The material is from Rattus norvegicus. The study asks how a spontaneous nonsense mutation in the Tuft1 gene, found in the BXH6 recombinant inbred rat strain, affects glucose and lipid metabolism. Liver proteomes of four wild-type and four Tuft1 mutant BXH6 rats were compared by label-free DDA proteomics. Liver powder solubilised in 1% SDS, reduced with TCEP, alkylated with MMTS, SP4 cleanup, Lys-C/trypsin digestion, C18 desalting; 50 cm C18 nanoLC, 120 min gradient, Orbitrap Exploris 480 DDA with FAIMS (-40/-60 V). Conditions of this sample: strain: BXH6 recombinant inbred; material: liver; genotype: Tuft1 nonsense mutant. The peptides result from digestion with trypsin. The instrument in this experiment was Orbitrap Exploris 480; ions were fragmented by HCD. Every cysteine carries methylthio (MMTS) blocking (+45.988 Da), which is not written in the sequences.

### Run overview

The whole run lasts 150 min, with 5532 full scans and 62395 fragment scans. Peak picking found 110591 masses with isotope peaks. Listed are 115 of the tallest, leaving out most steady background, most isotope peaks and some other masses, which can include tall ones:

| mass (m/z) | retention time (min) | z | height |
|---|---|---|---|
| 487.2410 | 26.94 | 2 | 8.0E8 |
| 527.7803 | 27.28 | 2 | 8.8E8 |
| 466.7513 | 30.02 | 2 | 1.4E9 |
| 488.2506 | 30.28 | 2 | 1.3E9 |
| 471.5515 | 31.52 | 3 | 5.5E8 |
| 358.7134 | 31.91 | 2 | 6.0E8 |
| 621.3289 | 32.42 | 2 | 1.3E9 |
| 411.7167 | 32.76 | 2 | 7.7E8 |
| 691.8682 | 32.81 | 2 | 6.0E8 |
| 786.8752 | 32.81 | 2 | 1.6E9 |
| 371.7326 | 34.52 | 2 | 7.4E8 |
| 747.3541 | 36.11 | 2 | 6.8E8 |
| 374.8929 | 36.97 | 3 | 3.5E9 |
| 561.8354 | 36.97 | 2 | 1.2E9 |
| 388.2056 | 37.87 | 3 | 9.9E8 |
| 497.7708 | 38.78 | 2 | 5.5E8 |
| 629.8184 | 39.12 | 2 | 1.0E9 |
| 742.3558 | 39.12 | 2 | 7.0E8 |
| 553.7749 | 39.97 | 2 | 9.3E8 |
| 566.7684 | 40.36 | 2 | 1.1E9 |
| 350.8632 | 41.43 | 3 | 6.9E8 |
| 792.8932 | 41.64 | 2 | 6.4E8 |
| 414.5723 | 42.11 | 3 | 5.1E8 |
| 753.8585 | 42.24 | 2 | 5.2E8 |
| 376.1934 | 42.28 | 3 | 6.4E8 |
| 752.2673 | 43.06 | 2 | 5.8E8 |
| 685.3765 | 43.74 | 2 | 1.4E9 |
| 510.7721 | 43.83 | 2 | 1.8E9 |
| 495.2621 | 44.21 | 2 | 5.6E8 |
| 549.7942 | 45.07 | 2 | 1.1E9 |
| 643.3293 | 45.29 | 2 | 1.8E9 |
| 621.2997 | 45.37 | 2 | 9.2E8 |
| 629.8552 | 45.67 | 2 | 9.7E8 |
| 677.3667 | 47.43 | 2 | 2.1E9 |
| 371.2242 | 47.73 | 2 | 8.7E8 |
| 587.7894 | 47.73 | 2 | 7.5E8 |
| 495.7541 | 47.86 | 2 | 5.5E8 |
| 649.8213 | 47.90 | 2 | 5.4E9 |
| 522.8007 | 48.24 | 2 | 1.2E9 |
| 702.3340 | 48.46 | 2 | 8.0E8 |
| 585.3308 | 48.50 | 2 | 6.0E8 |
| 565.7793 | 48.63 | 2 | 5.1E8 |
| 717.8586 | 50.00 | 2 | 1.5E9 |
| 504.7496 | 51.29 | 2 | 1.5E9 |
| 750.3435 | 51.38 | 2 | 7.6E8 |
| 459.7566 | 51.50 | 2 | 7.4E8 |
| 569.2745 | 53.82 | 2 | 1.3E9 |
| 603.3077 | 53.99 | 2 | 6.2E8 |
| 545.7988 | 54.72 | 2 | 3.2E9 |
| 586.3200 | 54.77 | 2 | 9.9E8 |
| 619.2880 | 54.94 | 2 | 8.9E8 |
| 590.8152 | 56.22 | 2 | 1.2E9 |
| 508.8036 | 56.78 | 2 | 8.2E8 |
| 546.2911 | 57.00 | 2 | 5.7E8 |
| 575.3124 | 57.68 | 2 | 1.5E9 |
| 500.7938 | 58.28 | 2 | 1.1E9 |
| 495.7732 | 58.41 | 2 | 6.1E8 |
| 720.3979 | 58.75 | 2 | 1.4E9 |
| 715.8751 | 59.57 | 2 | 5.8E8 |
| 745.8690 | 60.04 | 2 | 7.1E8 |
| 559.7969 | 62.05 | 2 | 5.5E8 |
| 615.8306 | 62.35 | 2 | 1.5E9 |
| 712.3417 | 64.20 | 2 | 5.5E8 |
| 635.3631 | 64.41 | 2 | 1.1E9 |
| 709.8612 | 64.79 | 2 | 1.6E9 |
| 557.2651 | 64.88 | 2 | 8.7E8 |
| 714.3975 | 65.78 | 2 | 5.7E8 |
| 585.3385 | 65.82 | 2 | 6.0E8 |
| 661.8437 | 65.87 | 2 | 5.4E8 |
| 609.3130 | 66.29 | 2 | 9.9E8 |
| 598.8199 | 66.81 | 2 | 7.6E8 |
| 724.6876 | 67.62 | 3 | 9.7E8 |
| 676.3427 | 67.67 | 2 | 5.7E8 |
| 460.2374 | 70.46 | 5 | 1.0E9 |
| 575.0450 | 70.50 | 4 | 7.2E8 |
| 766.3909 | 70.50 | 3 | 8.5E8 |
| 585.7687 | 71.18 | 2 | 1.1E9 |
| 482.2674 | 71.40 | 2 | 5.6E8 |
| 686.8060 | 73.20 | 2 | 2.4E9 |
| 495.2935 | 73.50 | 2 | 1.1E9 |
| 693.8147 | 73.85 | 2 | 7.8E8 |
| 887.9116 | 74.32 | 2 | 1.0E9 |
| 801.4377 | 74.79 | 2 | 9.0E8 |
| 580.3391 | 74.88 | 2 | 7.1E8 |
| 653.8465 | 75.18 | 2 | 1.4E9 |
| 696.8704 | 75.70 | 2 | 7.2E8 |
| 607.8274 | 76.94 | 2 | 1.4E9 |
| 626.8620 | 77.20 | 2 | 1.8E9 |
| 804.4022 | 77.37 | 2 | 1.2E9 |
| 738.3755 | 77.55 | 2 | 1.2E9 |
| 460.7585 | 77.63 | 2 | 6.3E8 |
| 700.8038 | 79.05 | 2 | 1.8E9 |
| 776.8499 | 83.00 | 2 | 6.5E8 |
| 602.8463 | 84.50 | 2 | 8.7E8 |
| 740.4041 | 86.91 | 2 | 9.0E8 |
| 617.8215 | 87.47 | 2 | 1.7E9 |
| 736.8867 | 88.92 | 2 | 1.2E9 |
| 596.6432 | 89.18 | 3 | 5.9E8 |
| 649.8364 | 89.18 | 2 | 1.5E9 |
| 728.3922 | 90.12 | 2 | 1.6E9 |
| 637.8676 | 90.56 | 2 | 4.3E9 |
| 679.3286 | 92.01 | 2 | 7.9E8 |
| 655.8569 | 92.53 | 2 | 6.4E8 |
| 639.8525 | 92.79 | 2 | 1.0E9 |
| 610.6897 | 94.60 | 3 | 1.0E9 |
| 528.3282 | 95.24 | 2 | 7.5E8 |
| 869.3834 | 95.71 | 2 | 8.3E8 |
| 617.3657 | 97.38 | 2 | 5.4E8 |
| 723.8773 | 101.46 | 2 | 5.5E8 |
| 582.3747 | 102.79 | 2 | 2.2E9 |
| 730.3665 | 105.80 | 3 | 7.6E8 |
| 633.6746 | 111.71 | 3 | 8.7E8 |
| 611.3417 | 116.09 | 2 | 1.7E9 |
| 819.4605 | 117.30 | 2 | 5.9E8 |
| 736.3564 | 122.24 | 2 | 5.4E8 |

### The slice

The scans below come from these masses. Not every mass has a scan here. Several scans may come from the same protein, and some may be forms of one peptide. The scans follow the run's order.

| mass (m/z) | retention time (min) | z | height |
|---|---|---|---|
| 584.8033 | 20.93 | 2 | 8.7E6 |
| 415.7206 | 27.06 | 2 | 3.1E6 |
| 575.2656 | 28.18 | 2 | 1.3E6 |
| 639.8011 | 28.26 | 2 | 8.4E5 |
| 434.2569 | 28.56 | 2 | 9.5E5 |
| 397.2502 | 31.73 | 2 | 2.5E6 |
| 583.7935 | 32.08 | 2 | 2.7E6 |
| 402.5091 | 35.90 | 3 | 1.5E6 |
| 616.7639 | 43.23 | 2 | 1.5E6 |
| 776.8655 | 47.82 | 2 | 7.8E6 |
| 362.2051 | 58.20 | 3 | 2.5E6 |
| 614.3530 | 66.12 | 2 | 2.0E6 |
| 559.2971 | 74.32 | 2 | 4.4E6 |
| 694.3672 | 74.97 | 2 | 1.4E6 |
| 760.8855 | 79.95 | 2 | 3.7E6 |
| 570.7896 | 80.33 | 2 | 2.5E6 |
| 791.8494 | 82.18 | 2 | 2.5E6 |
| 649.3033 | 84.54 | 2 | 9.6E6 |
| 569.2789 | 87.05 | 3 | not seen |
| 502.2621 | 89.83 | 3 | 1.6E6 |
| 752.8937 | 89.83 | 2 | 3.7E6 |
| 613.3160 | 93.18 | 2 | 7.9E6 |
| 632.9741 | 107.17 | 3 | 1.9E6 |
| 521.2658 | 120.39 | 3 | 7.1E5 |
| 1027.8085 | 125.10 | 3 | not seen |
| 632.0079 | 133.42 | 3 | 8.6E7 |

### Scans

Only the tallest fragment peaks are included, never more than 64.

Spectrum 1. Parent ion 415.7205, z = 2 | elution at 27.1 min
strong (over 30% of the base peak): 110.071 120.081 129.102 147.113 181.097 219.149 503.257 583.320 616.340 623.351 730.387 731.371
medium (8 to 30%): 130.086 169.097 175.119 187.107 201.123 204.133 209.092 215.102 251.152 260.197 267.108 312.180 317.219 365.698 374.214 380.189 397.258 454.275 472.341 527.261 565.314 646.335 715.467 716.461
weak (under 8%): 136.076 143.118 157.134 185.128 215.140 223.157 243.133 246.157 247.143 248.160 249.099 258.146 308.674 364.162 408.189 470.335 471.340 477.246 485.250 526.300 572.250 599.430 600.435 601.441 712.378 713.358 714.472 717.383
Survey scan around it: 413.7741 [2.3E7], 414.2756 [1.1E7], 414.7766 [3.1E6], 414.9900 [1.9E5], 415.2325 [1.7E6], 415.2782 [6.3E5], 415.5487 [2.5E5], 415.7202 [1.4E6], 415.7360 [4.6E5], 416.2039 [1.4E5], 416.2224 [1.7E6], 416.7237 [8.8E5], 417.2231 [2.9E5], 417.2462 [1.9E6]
Ions assigned: y1 = 175.119; y2 = 246.157; y3 = 374.214; y4 = 503.257; y5 = 616.340; y5++ = 308.674; y6 = 731.371; b2 = 215.102; y4-H2O = 485.250; y6-H2O = 713.358; a2 = 187.107
Candidates, best first:
- VDIEQAR (prob. 99%)
Looks chimeric with: VFEHIGK, charge 2, m/z 415.23; its peaks: y1 = 147.113; y2 = 204.133; b2 = 247.143; y3 = 317.219; y4 = 454.275; y5 = 583.320; y6 = 730.387

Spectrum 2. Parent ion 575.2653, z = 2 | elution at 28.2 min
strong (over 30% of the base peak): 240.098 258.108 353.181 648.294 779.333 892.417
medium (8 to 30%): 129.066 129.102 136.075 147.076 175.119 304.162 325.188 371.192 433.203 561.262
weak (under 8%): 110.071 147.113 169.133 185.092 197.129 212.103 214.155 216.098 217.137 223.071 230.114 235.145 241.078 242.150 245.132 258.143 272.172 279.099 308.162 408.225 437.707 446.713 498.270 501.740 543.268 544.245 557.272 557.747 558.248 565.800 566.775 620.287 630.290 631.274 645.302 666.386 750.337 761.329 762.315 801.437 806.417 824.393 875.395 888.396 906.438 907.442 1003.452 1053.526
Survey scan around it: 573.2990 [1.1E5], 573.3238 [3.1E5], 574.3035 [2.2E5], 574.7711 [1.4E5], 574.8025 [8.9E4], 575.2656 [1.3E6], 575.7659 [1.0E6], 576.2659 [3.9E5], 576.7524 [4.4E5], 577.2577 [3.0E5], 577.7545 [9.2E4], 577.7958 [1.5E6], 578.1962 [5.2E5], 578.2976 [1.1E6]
Ions assigned: y1 = 175.119; y2 = 304.162; y3 = 433.203; y4 = 561.262; y5 = 648.294; y6 = 779.333; y7 = 892.417; y7++ = 446.713; b2 = 258.108; b3 = 371.192; y5-H2O = 630.290; y5-NH3 = 631.274; y6-H2O = 761.329; y6-NH3 = 762.315; y7-NH3 = 875.395; y7-H2O++ = 437.707; y8-NH3 = 1003.452; y8-H2O++ = 501.740; b2-H2O = 240.098; b3-H2O = 353.181; a2 = 230.114; internal QL-CO = 214.155; internal SQ = 216.098; internal LM-CO = 217.137; internal QL = 242.150; internal LM = 245.132
Candidates, best first:
- EQLMSQEER (prob. 99%)

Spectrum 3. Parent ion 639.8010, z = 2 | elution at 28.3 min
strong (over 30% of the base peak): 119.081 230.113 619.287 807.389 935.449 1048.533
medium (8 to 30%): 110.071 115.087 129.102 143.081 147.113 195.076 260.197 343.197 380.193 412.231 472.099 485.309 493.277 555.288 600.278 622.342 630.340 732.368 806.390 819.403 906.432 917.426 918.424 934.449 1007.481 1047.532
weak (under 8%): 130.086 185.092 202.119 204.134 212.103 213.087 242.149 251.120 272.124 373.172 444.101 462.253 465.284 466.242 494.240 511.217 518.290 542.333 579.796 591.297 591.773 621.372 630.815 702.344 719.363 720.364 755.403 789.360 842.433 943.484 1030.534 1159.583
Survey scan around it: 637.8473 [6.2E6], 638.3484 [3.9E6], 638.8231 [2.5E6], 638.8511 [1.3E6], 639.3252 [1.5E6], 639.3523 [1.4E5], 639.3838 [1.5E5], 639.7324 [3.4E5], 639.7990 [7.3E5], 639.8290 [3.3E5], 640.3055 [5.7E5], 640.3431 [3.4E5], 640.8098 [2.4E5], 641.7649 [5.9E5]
Ions assigned: y5 = 619.287; y6 = 732.368; y7 = 819.403; y8 = 906.432; y9 = 1007.481; b2 = 143.081; b3 = 272.124; b4 = 373.172; y5-CH4SO = 555.288; y7-CH4SO = 755.403; y8-CH4SO = 842.433; y9-CH4SO = 943.484; a2 = 115.087
Candidates, best first:
- AAETSSIPAM[Oxidation]ER (prob. 99%)
Looks chimeric with: TQIQSQESDLK, charge 2, m/z 638.82; its peaks: y1 = 147.113; b2 = 230.113; y2 = 260.197; b3 = 343.197; y4 = 462.253; y5 = 591.297; y7 = 806.390; y8 = 934.449; y9 = 1047.532

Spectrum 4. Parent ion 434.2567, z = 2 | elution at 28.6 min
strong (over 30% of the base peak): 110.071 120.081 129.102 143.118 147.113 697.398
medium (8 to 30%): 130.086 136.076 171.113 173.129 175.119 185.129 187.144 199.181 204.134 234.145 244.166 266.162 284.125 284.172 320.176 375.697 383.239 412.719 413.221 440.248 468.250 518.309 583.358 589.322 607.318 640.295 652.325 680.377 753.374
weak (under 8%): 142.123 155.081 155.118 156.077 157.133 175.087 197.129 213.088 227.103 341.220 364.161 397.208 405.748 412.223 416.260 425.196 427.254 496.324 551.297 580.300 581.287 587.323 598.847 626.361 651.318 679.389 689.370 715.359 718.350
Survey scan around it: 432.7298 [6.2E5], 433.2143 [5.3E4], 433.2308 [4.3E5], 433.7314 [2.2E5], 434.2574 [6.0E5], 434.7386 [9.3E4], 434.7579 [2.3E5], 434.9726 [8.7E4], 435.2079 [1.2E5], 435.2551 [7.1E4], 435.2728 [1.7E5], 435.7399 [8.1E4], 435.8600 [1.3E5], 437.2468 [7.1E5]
Ions assigned: y1 = 147.113; y2 = 284.172; y3 = 383.239; y4 = 496.324; y5 = 583.358; y6 = 697.398; y7++ = 405.748; b2 = 171.113; y1-H2O = 129.102; y1-NH3 = 130.086; y2-H2O = 266.162; y6-H2O = 679.389; y6-NH3 = 680.377; b5-NH3 = 468.250; a2 = 143.118; immonium H = 110.071
Candidates, best first:
- GLNSLVHK (prob. 99%)

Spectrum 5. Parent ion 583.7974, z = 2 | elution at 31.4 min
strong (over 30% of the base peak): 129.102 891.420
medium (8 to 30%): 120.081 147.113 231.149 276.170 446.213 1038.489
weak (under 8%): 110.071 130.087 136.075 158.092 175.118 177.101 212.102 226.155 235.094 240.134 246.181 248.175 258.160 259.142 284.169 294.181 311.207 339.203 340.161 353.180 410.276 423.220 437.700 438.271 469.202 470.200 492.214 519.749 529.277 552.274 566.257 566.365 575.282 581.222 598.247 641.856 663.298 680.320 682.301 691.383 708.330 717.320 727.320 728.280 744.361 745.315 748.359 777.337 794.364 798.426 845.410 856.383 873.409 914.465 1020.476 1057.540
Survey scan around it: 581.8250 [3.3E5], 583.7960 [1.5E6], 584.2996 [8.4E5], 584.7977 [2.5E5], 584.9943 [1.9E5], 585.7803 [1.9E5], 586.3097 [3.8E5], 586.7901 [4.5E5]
Ions assigned: y1 = 147.113; y2 = 294.181; y3 = 423.220; y5 = 680.320; y6 = 794.364; y7 = 891.420; y7++ = 446.213; y8 = 1038.489; y8++ = 519.749; b2 = 276.170; b6 = 744.361; b7 = 873.409; b8 = 1020.476; y1-H2O = 129.102; y1-NH3 = 130.087; y5-NH3 = 663.298; y6-NH3 = 777.337; y7-NH3++ = 437.700; b2-H2O = 258.160; b2-NH3 = 259.142; b7-NH3 = 856.383; a2 = 248.175; a7 = 845.410; parent-NH3++ = 575.282; internal PN = 212.102; internal PNQ = 340.161; internal PNQE = 469.202; internal PNQEE = 598.247; internal PNQEEF = 745.315; immonium F = 120.081
Candidates, best first:
- KFPNQEEFK (prob. 99%)

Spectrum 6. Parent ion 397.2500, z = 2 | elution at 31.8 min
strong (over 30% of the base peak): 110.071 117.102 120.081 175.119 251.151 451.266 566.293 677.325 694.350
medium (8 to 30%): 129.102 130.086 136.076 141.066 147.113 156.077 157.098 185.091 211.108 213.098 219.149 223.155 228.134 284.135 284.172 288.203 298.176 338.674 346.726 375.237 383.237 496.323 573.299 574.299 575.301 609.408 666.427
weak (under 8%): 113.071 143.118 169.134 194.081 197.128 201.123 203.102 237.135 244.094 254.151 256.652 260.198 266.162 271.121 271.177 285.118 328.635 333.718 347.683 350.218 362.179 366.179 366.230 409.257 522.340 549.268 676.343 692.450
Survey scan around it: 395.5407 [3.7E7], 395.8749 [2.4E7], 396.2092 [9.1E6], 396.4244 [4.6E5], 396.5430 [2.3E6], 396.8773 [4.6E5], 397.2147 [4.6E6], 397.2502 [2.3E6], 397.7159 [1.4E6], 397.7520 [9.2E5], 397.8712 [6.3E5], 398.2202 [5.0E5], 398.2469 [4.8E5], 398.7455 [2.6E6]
Ions assigned: y1 = 147.113; y3 = 383.237; y4 = 496.323; b2 = 201.123; b3 = 298.176; y1-H2O = 129.102; y1-NH3 = 130.086; immonium H = 110.071
Candidates, best first:
- SLPIHVK (prob. 80%)
- something else (prob. 20%)

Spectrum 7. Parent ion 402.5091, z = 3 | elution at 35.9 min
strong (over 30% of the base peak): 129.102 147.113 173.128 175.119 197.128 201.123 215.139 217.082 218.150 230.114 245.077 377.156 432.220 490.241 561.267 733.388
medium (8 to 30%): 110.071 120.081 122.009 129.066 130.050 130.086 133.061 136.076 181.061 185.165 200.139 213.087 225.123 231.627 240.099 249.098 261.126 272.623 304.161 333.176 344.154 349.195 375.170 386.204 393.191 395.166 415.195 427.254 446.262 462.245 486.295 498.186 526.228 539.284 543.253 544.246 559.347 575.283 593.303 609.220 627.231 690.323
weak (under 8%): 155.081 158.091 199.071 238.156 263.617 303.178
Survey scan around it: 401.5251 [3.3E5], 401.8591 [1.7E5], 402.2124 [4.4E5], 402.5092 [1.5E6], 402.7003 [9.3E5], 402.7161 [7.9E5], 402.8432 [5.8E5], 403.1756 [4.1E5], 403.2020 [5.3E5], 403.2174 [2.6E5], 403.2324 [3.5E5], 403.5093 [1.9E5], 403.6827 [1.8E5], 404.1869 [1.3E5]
Ions assigned: y1 = 147.113; y2 = 218.150; y3 = 349.195; y4 = 498.186; y5 = 627.231; b3 = 395.166; y1-H2O = 129.102; y1-NH3 = 130.086; y2-H2O = 200.139; y2-NH3 = 201.123; y5-H2O = 609.220; b2-H2O = 240.099; b3-H2O = 377.156; b4-H2O = 490.241; b6-H2O = 690.323; a2 = 230.114; immonium H = 110.071
Candidates, best first:
- EQHIAECMAK (prob. 99%)

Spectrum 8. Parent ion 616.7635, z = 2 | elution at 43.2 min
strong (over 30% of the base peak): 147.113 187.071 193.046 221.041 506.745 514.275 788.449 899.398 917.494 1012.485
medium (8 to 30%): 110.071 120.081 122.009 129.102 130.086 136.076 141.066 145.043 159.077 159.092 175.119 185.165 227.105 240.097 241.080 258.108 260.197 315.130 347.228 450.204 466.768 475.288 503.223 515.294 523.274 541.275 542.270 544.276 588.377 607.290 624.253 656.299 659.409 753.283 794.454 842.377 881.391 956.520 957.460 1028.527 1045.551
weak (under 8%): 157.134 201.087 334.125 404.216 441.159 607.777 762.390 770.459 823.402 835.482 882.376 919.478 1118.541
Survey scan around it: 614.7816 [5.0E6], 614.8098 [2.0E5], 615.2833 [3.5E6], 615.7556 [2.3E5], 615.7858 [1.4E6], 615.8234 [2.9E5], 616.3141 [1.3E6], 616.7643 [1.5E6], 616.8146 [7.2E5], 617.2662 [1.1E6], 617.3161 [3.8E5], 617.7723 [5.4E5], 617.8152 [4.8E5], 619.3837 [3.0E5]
Ions assigned: y1 = 147.113; y3 = 404.216; y4 = 541.275; y5 = 656.299; y6 = 842.377; y7 = 899.398; y7++ = 450.204; y8 = 1012.485; y8++ = 506.745; y9++ = 542.270; b2 = 221.041; b3 = 334.125; y1-H2O = 129.102; y1-NH3 = 130.086; y7-H2O = 881.391; y7-NH3 = 882.376; a1 = 122.009; a2 = 193.046; internal QE-H2O = 240.097; internal QE = 258.108; immonium H = 110.071; immonium W = 159.092
Candidates, best first:
- CALGWDHQEK (prob. 99%)
Looks chimeric with: GEQEEALQSLK, charge 2, m/z 616.31; its peaks: b2 = 187.071; y2 = 260.197; b3 = 315.130; y3 = 347.228; y4 = 475.288; y6 = 659.409; y7 = 788.449; y8 = 917.494; y9 = 1045.551

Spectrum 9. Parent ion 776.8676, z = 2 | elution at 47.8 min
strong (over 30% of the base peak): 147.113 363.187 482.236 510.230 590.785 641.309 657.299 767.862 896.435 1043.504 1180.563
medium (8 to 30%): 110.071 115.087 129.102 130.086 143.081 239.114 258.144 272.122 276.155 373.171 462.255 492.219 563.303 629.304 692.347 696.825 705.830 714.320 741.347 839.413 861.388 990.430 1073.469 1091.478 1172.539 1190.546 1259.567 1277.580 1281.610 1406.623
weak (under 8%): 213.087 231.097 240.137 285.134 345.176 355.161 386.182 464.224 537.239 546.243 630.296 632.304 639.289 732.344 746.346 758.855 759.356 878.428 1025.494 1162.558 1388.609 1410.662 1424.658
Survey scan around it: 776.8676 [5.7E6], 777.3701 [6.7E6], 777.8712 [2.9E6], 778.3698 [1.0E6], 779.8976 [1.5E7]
Ions assigned: y1 = 147.113; y2 = 276.155; y3 = 363.187; y4 = 462.255; y5 = 563.303; y6 = 692.347; y7 = 839.413; y8 = 896.435; y9 = 1043.504; y10 = 1180.563; y10++ = 590.785; y11 = 1281.610; y11++ = 641.309; y12 = 1410.662; y12++ = 705.830; y13++ = 741.347; b2 = 143.081; b3 = 272.122; b4 = 373.171; b5 = 510.230; b6 = 657.299; b7 = 714.320; b8 = 861.388; b9 = 990.430; b10 = 1091.478; b10++ = 546.243; b11 = 1190.546; b12 = 1277.580; b12++ = 639.289; b13 = 1406.623; y1-H2O = 129.102; y1-NH3 = 130.086; y2-H2O = 258.144; y3-H2O = 345.176; y8-H2O = 878.428; y9-H2O = 1025.494; y10-H2O = 1162.558; y11-H2O++ = 632.304; y12-H2O++ = 696.825; y13-H2O++ = 732.344; b4-H2O = 355.161; b5-H2O = 492.219; b10-H2O = 1073.469; b10-H2O++ = 537.239; b11-H2O = 1172.539; b12-H2O = 1259.567; b13-H2O = 1388.609; a2 = 115.087; a5 = 482.236; a6 = 629.304; parent-H2O++ = 767.862; internal ET-H2O = 213.087; internal ET = 231.097; internal TH = 239.114; internal HF = 285.134; internal THF = 386.182; immonium H = 110.071
Candidates, best first:
- AAETHFGFETVSEK (prob. 99%)

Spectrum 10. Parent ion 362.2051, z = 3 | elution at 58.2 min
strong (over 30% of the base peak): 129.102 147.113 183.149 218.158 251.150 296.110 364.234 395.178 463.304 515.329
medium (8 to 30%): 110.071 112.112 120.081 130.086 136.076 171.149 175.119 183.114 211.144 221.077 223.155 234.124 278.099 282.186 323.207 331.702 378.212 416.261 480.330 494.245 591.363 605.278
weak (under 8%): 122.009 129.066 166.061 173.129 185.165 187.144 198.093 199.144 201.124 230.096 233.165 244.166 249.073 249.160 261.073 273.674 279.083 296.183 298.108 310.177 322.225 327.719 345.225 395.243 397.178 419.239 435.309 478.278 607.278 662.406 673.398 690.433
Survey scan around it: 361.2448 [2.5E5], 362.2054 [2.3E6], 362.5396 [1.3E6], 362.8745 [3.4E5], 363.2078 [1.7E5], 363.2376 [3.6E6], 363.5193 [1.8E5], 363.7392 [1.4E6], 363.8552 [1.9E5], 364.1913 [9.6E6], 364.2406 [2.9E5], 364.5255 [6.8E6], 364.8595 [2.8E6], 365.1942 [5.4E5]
Ions assigned: y1 = 147.113; y2 = 296.110; y3 = 395.178; y3++ = 198.093; y4 = 494.245; b2 = 251.150; b3 = 364.234; b4 = 463.304; b5 = 591.363; b5++ = 296.183; b6 = 690.433; y1-H2O = 129.102; y1-NH3 = 130.086; y2-H2O = 278.099; y2-NH3 = 279.083; y5-NH3 = 605.278; b6-NH3 = 673.398; a2 = 223.155; a4 = 435.309; internal VV-CO = 171.149; internal VV = 199.144; internal VC-CO = 221.077; internal VC = 249.073; internal HIVQ = 478.278; immonium H = 110.071
Candidates, best first:
- LHIVQVVCK (prob. 99%)

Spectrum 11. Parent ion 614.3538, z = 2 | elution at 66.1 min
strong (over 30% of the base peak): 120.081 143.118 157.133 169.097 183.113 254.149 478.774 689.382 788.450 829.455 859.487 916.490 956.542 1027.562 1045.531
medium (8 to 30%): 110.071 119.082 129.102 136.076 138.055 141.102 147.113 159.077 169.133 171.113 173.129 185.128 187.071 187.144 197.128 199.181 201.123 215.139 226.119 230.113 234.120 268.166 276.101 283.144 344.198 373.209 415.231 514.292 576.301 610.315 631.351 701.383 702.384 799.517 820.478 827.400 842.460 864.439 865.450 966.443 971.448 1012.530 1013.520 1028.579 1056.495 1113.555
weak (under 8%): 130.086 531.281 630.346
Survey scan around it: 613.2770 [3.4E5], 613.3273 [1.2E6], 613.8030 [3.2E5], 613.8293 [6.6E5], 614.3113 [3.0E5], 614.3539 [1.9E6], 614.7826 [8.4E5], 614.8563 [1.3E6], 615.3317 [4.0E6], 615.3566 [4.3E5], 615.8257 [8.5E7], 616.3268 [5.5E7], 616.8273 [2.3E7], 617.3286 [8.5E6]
Ions assigned: y1 = 147.113; y5 = 576.301; y6 = 689.382; y7 = 788.450; y8 = 859.487; y9 = 956.542; y9++ = 478.774; y10++ = 514.292; b2 = 201.123; y1-H2O = 129.102; y1-NH3 = 130.086; y8-NH3 = 842.460; b2-H2O = 183.113; b3-H2O = 254.149; b9-NH3 = 864.439; a2 = 173.129; internal PAV = 268.166; internal PAVLND = 610.315
Candidates, best first:
- VTAPAVLNDISK (prob. 99%)

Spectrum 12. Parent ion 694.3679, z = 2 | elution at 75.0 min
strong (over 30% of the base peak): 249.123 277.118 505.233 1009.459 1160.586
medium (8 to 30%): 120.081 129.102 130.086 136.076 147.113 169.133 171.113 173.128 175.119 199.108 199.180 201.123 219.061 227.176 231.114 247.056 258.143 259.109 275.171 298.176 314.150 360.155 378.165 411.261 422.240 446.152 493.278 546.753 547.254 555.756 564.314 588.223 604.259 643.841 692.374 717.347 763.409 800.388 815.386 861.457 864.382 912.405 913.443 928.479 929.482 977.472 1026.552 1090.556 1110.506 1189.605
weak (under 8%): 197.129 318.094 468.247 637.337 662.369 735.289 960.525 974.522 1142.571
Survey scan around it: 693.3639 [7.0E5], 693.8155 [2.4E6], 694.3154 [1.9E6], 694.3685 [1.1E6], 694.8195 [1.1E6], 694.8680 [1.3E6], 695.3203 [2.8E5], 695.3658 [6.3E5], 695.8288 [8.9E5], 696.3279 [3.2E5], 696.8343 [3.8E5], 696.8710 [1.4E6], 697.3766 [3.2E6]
Ions assigned: y1 = 175.119; y4 = 547.254; y5 = 604.259; y6 = 717.347; y7 = 864.382; y8 = 977.472; y9 = 1090.556; y11++ = 643.841; b2 = 199.108; b3 = 298.176; b4 = 411.261; y7-CH4SO = 800.388; y9-CH4SO = 1026.552; a2 = 171.113; parent-CH4SO++ = 662.369
Candidates, best first:
- TPVLLM[Oxidation]LGQEDR (prob. 99%)
Looks chimeric with: EFTPCAQAAFQK, charge 2, m/z 693.81; its peaks: y1 = 147.113; y2 = 275.171; b2 = 277.118; b3 = 378.165; y3 = 422.240; y4 = 493.278; y5 = 564.314; y6 = 692.374; y7 = 763.409; y8 = 912.405; y9 = 1009.459; y10 = 1110.506

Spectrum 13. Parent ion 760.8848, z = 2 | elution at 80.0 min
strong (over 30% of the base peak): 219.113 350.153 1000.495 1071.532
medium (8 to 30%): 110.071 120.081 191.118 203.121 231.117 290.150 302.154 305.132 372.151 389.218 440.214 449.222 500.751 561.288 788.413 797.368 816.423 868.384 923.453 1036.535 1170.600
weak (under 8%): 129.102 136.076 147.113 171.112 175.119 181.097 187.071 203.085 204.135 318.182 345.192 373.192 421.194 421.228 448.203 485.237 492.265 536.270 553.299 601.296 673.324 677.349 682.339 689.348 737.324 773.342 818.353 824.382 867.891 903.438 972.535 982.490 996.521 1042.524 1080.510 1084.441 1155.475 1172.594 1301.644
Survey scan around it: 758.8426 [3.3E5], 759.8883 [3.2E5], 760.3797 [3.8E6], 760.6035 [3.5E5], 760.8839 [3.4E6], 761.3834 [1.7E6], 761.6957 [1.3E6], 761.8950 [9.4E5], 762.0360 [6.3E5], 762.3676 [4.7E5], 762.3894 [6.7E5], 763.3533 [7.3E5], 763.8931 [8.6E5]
Ions assigned: y1 = 147.113; y7 = 677.349; y8 = 824.382; y9 = 923.453; y10 = 1036.535; b2 = 187.071; b4 = 372.151; b5 = 485.237; y1-H2O = 129.102; y10-CH4SO = 972.535; b10-H2O = 982.490
Candidates, best first:
- DAANILVM[Oxidation]GVESSAK (prob. 95%)
Looks chimeric with: FAMVAPDVQIEDGK, charge 2, m/z 760.38; its peaks: y2 = 204.135; b2 = 219.113; b3 = 350.153; y4 = 448.203; b4 = 449.222; y5 = 561.288; y6 = 689.348; y7 = 788.413; y8 = 903.438; y9 = 1000.495; y10 = 1071.532; y11 = 1170.600; y12 = 1301.644

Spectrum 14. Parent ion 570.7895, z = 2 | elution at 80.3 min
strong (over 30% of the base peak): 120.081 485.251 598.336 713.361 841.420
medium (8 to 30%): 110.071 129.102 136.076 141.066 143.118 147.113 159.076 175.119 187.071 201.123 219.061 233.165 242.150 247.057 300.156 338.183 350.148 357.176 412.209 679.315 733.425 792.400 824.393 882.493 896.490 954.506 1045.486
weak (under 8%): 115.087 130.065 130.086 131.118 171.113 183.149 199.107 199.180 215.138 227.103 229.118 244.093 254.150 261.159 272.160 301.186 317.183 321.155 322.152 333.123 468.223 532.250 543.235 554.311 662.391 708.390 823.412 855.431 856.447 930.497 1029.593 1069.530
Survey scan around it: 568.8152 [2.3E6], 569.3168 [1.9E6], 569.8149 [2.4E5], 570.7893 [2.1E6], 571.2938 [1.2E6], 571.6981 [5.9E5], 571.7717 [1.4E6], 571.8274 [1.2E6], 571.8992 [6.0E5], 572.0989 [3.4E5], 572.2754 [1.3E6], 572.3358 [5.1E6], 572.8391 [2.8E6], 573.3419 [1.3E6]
Ions assigned: y1 = 175.119; y2 = 338.183; y3 = 485.251; y4 = 598.336; y5 = 713.361; y6 = 841.420; y7 = 954.506; y8 = 1069.530; b2 = 187.071; b3 = 300.156; y2-NH3 = 321.155; y3-NH3 = 468.223; y6-H2O = 823.412; y6-NH3 = 824.393; y6-H2O++ = 412.209; a2 = 159.076; a3 = 272.160; internal DI-CO = 201.123; internal DI = 229.118; internal IF-CO = 233.165; internal IQ = 242.150; internal QD = 244.093; internal IF = 261.159; internal DIQ = 357.176; immonium F = 120.081; immonium Y = 136.076
Candidates, best first:
- ADIQDIFYR (prob. 99%)

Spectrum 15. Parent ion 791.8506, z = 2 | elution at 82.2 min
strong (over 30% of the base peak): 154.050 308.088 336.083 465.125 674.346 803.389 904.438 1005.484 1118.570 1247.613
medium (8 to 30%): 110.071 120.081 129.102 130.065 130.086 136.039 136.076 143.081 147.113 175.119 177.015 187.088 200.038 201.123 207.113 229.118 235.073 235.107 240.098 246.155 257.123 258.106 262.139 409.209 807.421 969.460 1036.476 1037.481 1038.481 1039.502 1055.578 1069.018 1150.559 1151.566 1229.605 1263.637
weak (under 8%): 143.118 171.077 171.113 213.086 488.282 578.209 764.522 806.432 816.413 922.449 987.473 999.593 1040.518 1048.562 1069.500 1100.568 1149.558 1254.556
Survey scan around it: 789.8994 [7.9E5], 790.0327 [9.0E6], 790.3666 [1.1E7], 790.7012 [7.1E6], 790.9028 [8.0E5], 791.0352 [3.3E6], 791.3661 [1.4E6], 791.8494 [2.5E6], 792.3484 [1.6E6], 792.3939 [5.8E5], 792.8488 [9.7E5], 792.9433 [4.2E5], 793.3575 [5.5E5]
Ions assigned: y1 = 175.119; y2 = 246.155; y4 = 488.282; y6 = 674.346; y7 = 803.389; y8 = 904.438; y9 = 1005.484; y10 = 1118.570; y11 = 1247.613; b2 = 336.083; b3 = 465.125; b4 = 578.209; y9-H2O = 987.473; y11-H2O = 1229.605; a2 = 308.088
Candidates, best first:
- CWELTTEGEEIAR (prob. 99%)

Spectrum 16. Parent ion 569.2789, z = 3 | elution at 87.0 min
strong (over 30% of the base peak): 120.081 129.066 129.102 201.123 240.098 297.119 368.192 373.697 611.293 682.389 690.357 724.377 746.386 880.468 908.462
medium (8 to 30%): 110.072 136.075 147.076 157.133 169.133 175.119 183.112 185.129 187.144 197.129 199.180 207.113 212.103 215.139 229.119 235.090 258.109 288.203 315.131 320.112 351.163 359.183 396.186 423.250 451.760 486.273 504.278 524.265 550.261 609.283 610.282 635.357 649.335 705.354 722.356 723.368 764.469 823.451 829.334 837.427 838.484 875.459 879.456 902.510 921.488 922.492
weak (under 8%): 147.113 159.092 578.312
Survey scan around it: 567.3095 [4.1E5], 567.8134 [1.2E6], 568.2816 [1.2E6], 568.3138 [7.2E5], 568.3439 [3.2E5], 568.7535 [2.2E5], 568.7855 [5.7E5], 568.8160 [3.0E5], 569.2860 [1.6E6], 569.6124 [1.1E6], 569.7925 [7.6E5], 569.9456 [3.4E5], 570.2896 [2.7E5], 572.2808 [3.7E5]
Ions assigned: y1 = 175.119; y4 = 550.261; y5 = 649.335; y6 = 746.386; y6++ = 373.697; b2 = 129.066; b3 = 258.109; y6-CH4SO = 682.389; b3-H2O = 240.098; b8-H2O = 829.334
Candidates, best first:
- GAEEMETVIPVDIM[Oxidation]R (prob. 90%)

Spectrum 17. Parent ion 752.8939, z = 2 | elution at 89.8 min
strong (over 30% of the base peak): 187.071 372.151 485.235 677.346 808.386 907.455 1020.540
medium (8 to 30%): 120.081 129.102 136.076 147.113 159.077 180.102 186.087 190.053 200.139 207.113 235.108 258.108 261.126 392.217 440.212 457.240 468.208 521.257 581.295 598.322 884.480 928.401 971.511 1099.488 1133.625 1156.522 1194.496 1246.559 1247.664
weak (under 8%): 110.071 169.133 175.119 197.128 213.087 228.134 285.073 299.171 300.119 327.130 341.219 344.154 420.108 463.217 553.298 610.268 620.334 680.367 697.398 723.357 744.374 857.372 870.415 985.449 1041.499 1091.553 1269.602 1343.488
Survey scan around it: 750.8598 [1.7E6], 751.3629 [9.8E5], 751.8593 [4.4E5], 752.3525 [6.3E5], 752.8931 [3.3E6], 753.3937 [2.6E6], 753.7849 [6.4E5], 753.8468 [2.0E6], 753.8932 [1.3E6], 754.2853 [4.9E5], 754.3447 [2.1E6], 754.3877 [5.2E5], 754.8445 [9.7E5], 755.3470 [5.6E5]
Against scan 13, the neutral mass is about 15.98 Da lighter. Recurring here: scan 13's b2, b4, b5, y1 and y7. Shifted by that mass: scan 13's y8 to 808.386, y9 to 907.455, y10 to 1020.540.
Ions assigned: y1 = 147.113; y4 = 392.217; y5 = 521.257; y7 = 677.346; y8 = 808.386; y9 = 907.455; y10 = 1020.540; y11 = 1133.625; y12 = 1247.664; b2 = 187.071; b3 = 258.108; b4 = 372.151; b5 = 485.235; b6 = 598.322; y1-H2O = 129.102; y2-H2O = 200.139; b5-NH3 = 468.208; b6-NH3 = 581.295; b7-NH3 = 680.367; a2 = 159.077; a4 = 344.154; a5 = 457.240; parent-NH3++ = 744.374; internal AN = 186.087; internal NI = 228.134; internal ANI = 299.171; internal NIL = 341.219
Candidates, best first:
- DAANILVMGVESSAK (prob. 99%)

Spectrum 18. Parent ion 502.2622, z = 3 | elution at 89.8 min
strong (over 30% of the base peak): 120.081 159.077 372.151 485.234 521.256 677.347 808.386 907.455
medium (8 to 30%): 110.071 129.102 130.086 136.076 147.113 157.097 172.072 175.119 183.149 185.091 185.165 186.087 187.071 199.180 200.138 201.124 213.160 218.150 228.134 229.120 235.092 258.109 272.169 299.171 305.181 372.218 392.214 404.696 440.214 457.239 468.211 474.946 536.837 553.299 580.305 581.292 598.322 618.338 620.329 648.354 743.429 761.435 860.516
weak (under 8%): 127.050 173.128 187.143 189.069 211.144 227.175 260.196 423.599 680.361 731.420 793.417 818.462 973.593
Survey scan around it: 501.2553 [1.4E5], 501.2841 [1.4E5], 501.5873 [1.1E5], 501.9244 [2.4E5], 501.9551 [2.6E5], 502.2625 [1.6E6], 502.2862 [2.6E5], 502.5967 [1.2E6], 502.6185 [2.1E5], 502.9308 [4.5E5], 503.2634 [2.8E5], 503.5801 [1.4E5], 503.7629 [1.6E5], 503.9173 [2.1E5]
Same neutral mass as scan 17, in a different charge state and at about the same time. Recurring here: that scan's b5, b6, y1, y4, y5, y7, y8 and y9.
Ions assigned: y1 = 147.113; y2 = 218.150; y3 = 305.181; y4 = 392.214; y5 = 521.256; y6 = 620.329; y7 = 677.347; y8 = 808.386; y8++ = 404.696; y9 = 907.455; b2 = 187.071; b3 = 258.109; b4 = 372.151; b5 = 485.234; b6 = 598.322; y1-H2O = 129.102; y1-NH3 = 130.086; y2-H2O = 200.138; y2-NH3 = 201.124; b5-NH3 = 468.211; b6-H2O = 580.305; b6-NH3 = 581.292; b7-NH3 = 680.361; a2 = 159.077; a5 = 457.239; internal GV = 157.097; internal LV-CO = 185.165; internal AN = 186.087; internal MG = 189.069; internal IL-CO = 199.180; internal LV = 213.160; internal IL = 227.175; internal NI = 228.134; internal VE = 229.120; internal ANI = 299.171
Candidates, best first:
- DAANILVMGVESSAK (prob. 99%)

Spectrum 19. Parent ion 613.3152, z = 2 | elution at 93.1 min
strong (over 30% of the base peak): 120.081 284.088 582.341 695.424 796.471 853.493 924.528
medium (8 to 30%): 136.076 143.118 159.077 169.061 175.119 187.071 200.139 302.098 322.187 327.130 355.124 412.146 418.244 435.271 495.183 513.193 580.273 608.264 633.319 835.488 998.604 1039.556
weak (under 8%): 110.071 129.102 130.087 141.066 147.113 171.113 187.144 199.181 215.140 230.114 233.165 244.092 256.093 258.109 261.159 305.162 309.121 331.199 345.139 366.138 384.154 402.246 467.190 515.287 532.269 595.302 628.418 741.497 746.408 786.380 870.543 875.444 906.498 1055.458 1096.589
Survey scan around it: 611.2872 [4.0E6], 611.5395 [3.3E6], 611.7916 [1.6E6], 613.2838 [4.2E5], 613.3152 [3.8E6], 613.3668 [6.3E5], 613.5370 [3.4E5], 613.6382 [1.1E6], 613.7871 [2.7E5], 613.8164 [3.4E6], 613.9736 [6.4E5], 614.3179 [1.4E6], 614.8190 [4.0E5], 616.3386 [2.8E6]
Ions assigned: y1 = 175.119; y2 = 322.187; y3 = 435.271; y4 = 582.341; y5 = 695.424; y6 = 796.471; y7 = 853.493; y8 = 924.528; y9 = 1039.556; b2 = 187.071; b3 = 302.098; y2-NH3 = 305.162; y3-NH3 = 418.244; y7-H2O = 835.488; b2-H2O = 169.061; b3-H2O = 284.088; b4-H2O = 355.124; b5-H2O = 412.146; b6-H2O = 513.193; a2 = 159.077; internal TI-CO = 187.144; internal TI = 215.140; internal AGT = 230.114; internal IF-CO = 233.165; internal GDA = 244.092; internal IF = 261.159; internal DAGT = 345.139; immonium F = 120.081
Candidates, best first:
- EGDAGTIFLFR (prob. 99%)
Looks chimeric with: NLQEILIGAVR, charge 2, m/z 613.37; its peaks: y4 = 402.246; y7 = 741.497; y8 = 870.543; y9 = 998.604

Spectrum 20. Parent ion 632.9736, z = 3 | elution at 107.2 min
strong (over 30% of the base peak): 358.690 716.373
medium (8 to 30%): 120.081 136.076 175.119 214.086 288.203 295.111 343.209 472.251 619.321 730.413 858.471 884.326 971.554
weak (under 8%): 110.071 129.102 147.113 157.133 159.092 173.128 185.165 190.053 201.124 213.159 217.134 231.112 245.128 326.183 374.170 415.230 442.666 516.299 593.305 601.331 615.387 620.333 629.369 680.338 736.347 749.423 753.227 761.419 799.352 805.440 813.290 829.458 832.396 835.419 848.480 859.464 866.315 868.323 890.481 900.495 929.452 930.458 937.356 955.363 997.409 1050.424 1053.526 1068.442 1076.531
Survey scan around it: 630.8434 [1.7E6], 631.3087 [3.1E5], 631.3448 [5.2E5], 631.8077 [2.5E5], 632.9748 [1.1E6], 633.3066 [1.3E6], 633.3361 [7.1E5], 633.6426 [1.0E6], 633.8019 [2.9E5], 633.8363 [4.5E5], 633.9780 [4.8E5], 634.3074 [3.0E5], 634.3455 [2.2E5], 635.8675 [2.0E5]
Ions assigned: y1 = 175.119; y3 = 343.209; y4 = 472.251; y5 = 619.321; y6 = 716.373; y6++ = 358.690; y7 = 829.458; y7++ = 415.230; y8 = 900.495; b2 = 201.124; b8 = 813.290; b9 = 884.326; b10 = 997.409; b11 = 1068.442; y3-NH3 = 326.183; b9-H2O = 866.315; a2 = 173.128; internal PF-CO = 217.134; internal PF = 245.128; internal PFE = 374.170; immonium F = 120.081; immonium Y = 136.076
Candidates, best first:
- LSYCGGGEALAIPFEPAR (prob. 99%)

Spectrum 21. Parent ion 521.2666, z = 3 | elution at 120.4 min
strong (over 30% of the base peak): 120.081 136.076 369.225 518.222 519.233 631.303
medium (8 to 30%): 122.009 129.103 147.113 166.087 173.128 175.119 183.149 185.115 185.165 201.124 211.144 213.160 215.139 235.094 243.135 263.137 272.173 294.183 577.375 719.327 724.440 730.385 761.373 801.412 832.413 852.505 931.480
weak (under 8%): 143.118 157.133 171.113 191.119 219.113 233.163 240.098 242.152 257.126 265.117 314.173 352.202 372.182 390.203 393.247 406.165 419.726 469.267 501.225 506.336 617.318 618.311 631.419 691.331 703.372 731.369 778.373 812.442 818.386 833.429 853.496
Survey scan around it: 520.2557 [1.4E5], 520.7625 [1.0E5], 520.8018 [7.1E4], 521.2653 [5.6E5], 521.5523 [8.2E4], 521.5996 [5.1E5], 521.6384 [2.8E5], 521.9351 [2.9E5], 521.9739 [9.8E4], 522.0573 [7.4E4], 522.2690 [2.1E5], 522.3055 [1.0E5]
Ions assigned: y1 = 175.119; y2 = 272.173; y3 = 369.225; y3++ = 185.115; y4 = 518.222; y5 = 631.303; y7 = 801.412; b2 = 243.135; b3 = 372.182; b6 = 761.373; b7 = 832.413; b8 = 931.480; y3-NH3 = 352.202; a2 = 215.139; internal AV-CO = 143.118; internal AV = 171.113; internal VL-CO = 185.165; internal VL = 213.160; internal LEA = 314.173; internal EFL = 390.203; internal EEF = 406.165; immonium F = 120.081
Candidates, best first:
- IEEFLEAVLCPPR (prob. 99%)

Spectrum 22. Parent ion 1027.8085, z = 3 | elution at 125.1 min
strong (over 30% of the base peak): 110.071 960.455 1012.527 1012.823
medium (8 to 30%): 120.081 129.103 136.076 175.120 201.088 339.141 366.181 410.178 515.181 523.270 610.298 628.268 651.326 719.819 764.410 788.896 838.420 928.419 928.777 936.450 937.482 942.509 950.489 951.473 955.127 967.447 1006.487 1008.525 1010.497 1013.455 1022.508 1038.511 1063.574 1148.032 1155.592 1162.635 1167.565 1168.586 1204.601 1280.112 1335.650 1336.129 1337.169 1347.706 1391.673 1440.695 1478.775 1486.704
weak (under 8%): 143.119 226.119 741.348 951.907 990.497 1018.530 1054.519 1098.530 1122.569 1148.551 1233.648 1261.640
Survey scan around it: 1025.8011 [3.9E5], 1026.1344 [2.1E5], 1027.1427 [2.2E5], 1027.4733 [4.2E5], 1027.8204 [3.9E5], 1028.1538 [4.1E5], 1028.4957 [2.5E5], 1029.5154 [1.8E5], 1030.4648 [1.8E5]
Ions assigned: y6 = 651.326; y7 = 764.410; y8 = 950.489; y9 = 1063.574; y10 = 1162.635; y12 = 1347.706; y13 = 1478.775; y18++ = 1022.508; y23++ = 1280.112; y26++ = 1440.695; b3 = 339.141; b4 = 410.178; b5 = 523.270; b6 = 610.298; b8 = 838.420; b9 = 967.447; b10 = 1038.511; b14-H2O++ = 719.819; b18-NH3++ = 951.907; a10 = 1010.497; immonium H = 110.071; immonium F = 120.081
Candidates, best first:
- SNHALSEVEAESDSFMNAVLWLHTHLGS (prob. 90%)

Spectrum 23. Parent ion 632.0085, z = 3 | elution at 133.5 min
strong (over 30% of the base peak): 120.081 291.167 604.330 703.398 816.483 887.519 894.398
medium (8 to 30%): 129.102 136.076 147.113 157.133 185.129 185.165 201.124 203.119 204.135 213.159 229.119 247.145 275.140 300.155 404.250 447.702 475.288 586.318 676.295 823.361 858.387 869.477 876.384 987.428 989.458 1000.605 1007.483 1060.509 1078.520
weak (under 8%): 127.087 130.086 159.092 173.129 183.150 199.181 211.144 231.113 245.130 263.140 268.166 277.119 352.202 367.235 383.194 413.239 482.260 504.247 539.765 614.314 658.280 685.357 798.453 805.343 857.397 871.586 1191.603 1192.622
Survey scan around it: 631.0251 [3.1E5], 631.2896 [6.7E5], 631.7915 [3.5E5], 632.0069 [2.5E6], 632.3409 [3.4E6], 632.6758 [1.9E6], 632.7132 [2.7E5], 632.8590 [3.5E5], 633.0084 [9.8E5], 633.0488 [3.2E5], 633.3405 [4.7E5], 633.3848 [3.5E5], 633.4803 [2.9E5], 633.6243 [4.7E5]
Ions assigned: y1 = 147.113; y2 = 204.135; y3 = 291.167; y4 = 404.250; y5 = 475.288; y6 = 604.330; y7 = 703.398; y7++ = 352.202; y8 = 816.483; y9 = 887.519; y10 = 1000.605; b7 = 676.295; b8 = 823.361; b9 = 894.398; b10 = 1007.483; b11 = 1078.520; b12 = 1191.603; y1-H2O = 129.102; y1-NH3 = 130.086; y6-H2O = 586.318; b7-H2O = 658.280; b9-H2O = 876.384; b11-H2O = 1060.509; a2 = 127.087; internal AL-CO = 157.133; internal LS-CO = 173.129; internal AL = 185.129; internal IV-CO = 185.165; internal LS = 201.124; internal IV = 213.159; internal VE = 229.119; internal FE = 277.119; internal VEA = 300.155; internal AIVE = 413.239; immonium F = 120.081
Candidates, best first:
- GPGTSFEFALAIVEALSGK (prob. 99%)

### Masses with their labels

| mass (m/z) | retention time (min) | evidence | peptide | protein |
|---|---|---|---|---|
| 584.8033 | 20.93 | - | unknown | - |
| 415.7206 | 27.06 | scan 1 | VDIEQAR | Acad10 |
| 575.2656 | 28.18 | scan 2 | EQLMSQEER | Gnl1 |
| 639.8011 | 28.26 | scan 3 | AAETSSIPAM[Oxidation]ER | Acad10 |
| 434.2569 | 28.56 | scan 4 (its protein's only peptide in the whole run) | GLNSLVHK | Samd9l (rests on one peptide) |
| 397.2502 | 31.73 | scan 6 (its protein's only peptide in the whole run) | SLPIHVK (uncertain) | Slco6d1, if the peptide is right (rests on one peptide) |
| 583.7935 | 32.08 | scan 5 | KFPNQEEFK | Coq5 |
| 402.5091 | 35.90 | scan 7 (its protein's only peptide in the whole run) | EQHIAECMAK | Gadd45gip1 (rests on one peptide) |
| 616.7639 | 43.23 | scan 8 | CALGWDHQEK | Cttn |
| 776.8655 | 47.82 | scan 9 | AAETHFGFETVSEK | Coq5 |
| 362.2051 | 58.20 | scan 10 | LHIVQVVCK | Clic1 |
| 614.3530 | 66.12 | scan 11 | VTAPAVLNDISK | Prrc2c |
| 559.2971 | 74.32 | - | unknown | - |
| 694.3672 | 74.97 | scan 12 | TPVLLM[Oxidation]LGQEDR | Apeh |
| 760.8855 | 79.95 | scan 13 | DAANILVM[Oxidation]GVESSAK | Rmnd1 |
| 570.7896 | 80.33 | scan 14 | ADIQDIFYR | Mrps23 |
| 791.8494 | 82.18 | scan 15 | CWELTTEGEEIAR | Farsa |
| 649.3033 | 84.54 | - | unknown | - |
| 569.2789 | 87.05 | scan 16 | GAEEMETVIPVDIM[Oxidation]R | Park7 |
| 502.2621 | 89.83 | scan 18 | DAANILVMGVESSAK | Rmnd1 |
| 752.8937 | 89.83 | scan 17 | DAANILVMGVESSAK | Rmnd1 |
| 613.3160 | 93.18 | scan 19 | EGDAGTIFLFR | Rmnd1 |
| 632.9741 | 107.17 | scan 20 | LSYCGGGEALAIPFEPAR | UPF0598 protein C8orf82 homolog (Q642A4) |
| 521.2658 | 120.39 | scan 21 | IEEFLEAVLCPPR | Clic1 |
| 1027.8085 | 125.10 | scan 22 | SNHALSEVEAESDSFMNAVLWLHTHLGS | Apeh |
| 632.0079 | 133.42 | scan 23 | GPGTSFEFALAIVEALSGK | Park7 |

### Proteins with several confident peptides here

- Scans 1 and 3: 2 peptides of Acyl-CoA dehydrogenase family, member 10 (Acad10, A0ABZ3NNP8). These scans cover residues 431-442 and 965-971 of its 1100 residues.
- Scans 5 and 9: 2 peptides of 2-methoxy-6-polyprenyl-1,4-benzoquinol methylase, mitochondrial (Coq5, Q4G064). These scans cover residues 49-62 and 290-298 of its 327 residues.
- Scans 10 and 21: 2 peptides of Chloride intracellular channel protein 1 (Clic1, Q6MG61). These scans cover residues 80-92 and 184-192 of its 241 residues.
- Scans 12 and 22: 2 peptides of Acylamino-acid-releasing enzyme (Apeh, P13676). These scans cover residues 665-676 and 705-732 of its 732 residues.
- Scans 13, 17, 18 and 19: 2 peptides of Required for meiotic nuclear division 1 homolog (Rmnd1, E9PU34). These scans cover residues 206-231 of its 450 residues.
- Scans 16 and 23: 2 peptides of Parkinson disease protein 7 homolog (Park7, O88767). These scans cover residues 13-27 and 157-175 of its 189 residues.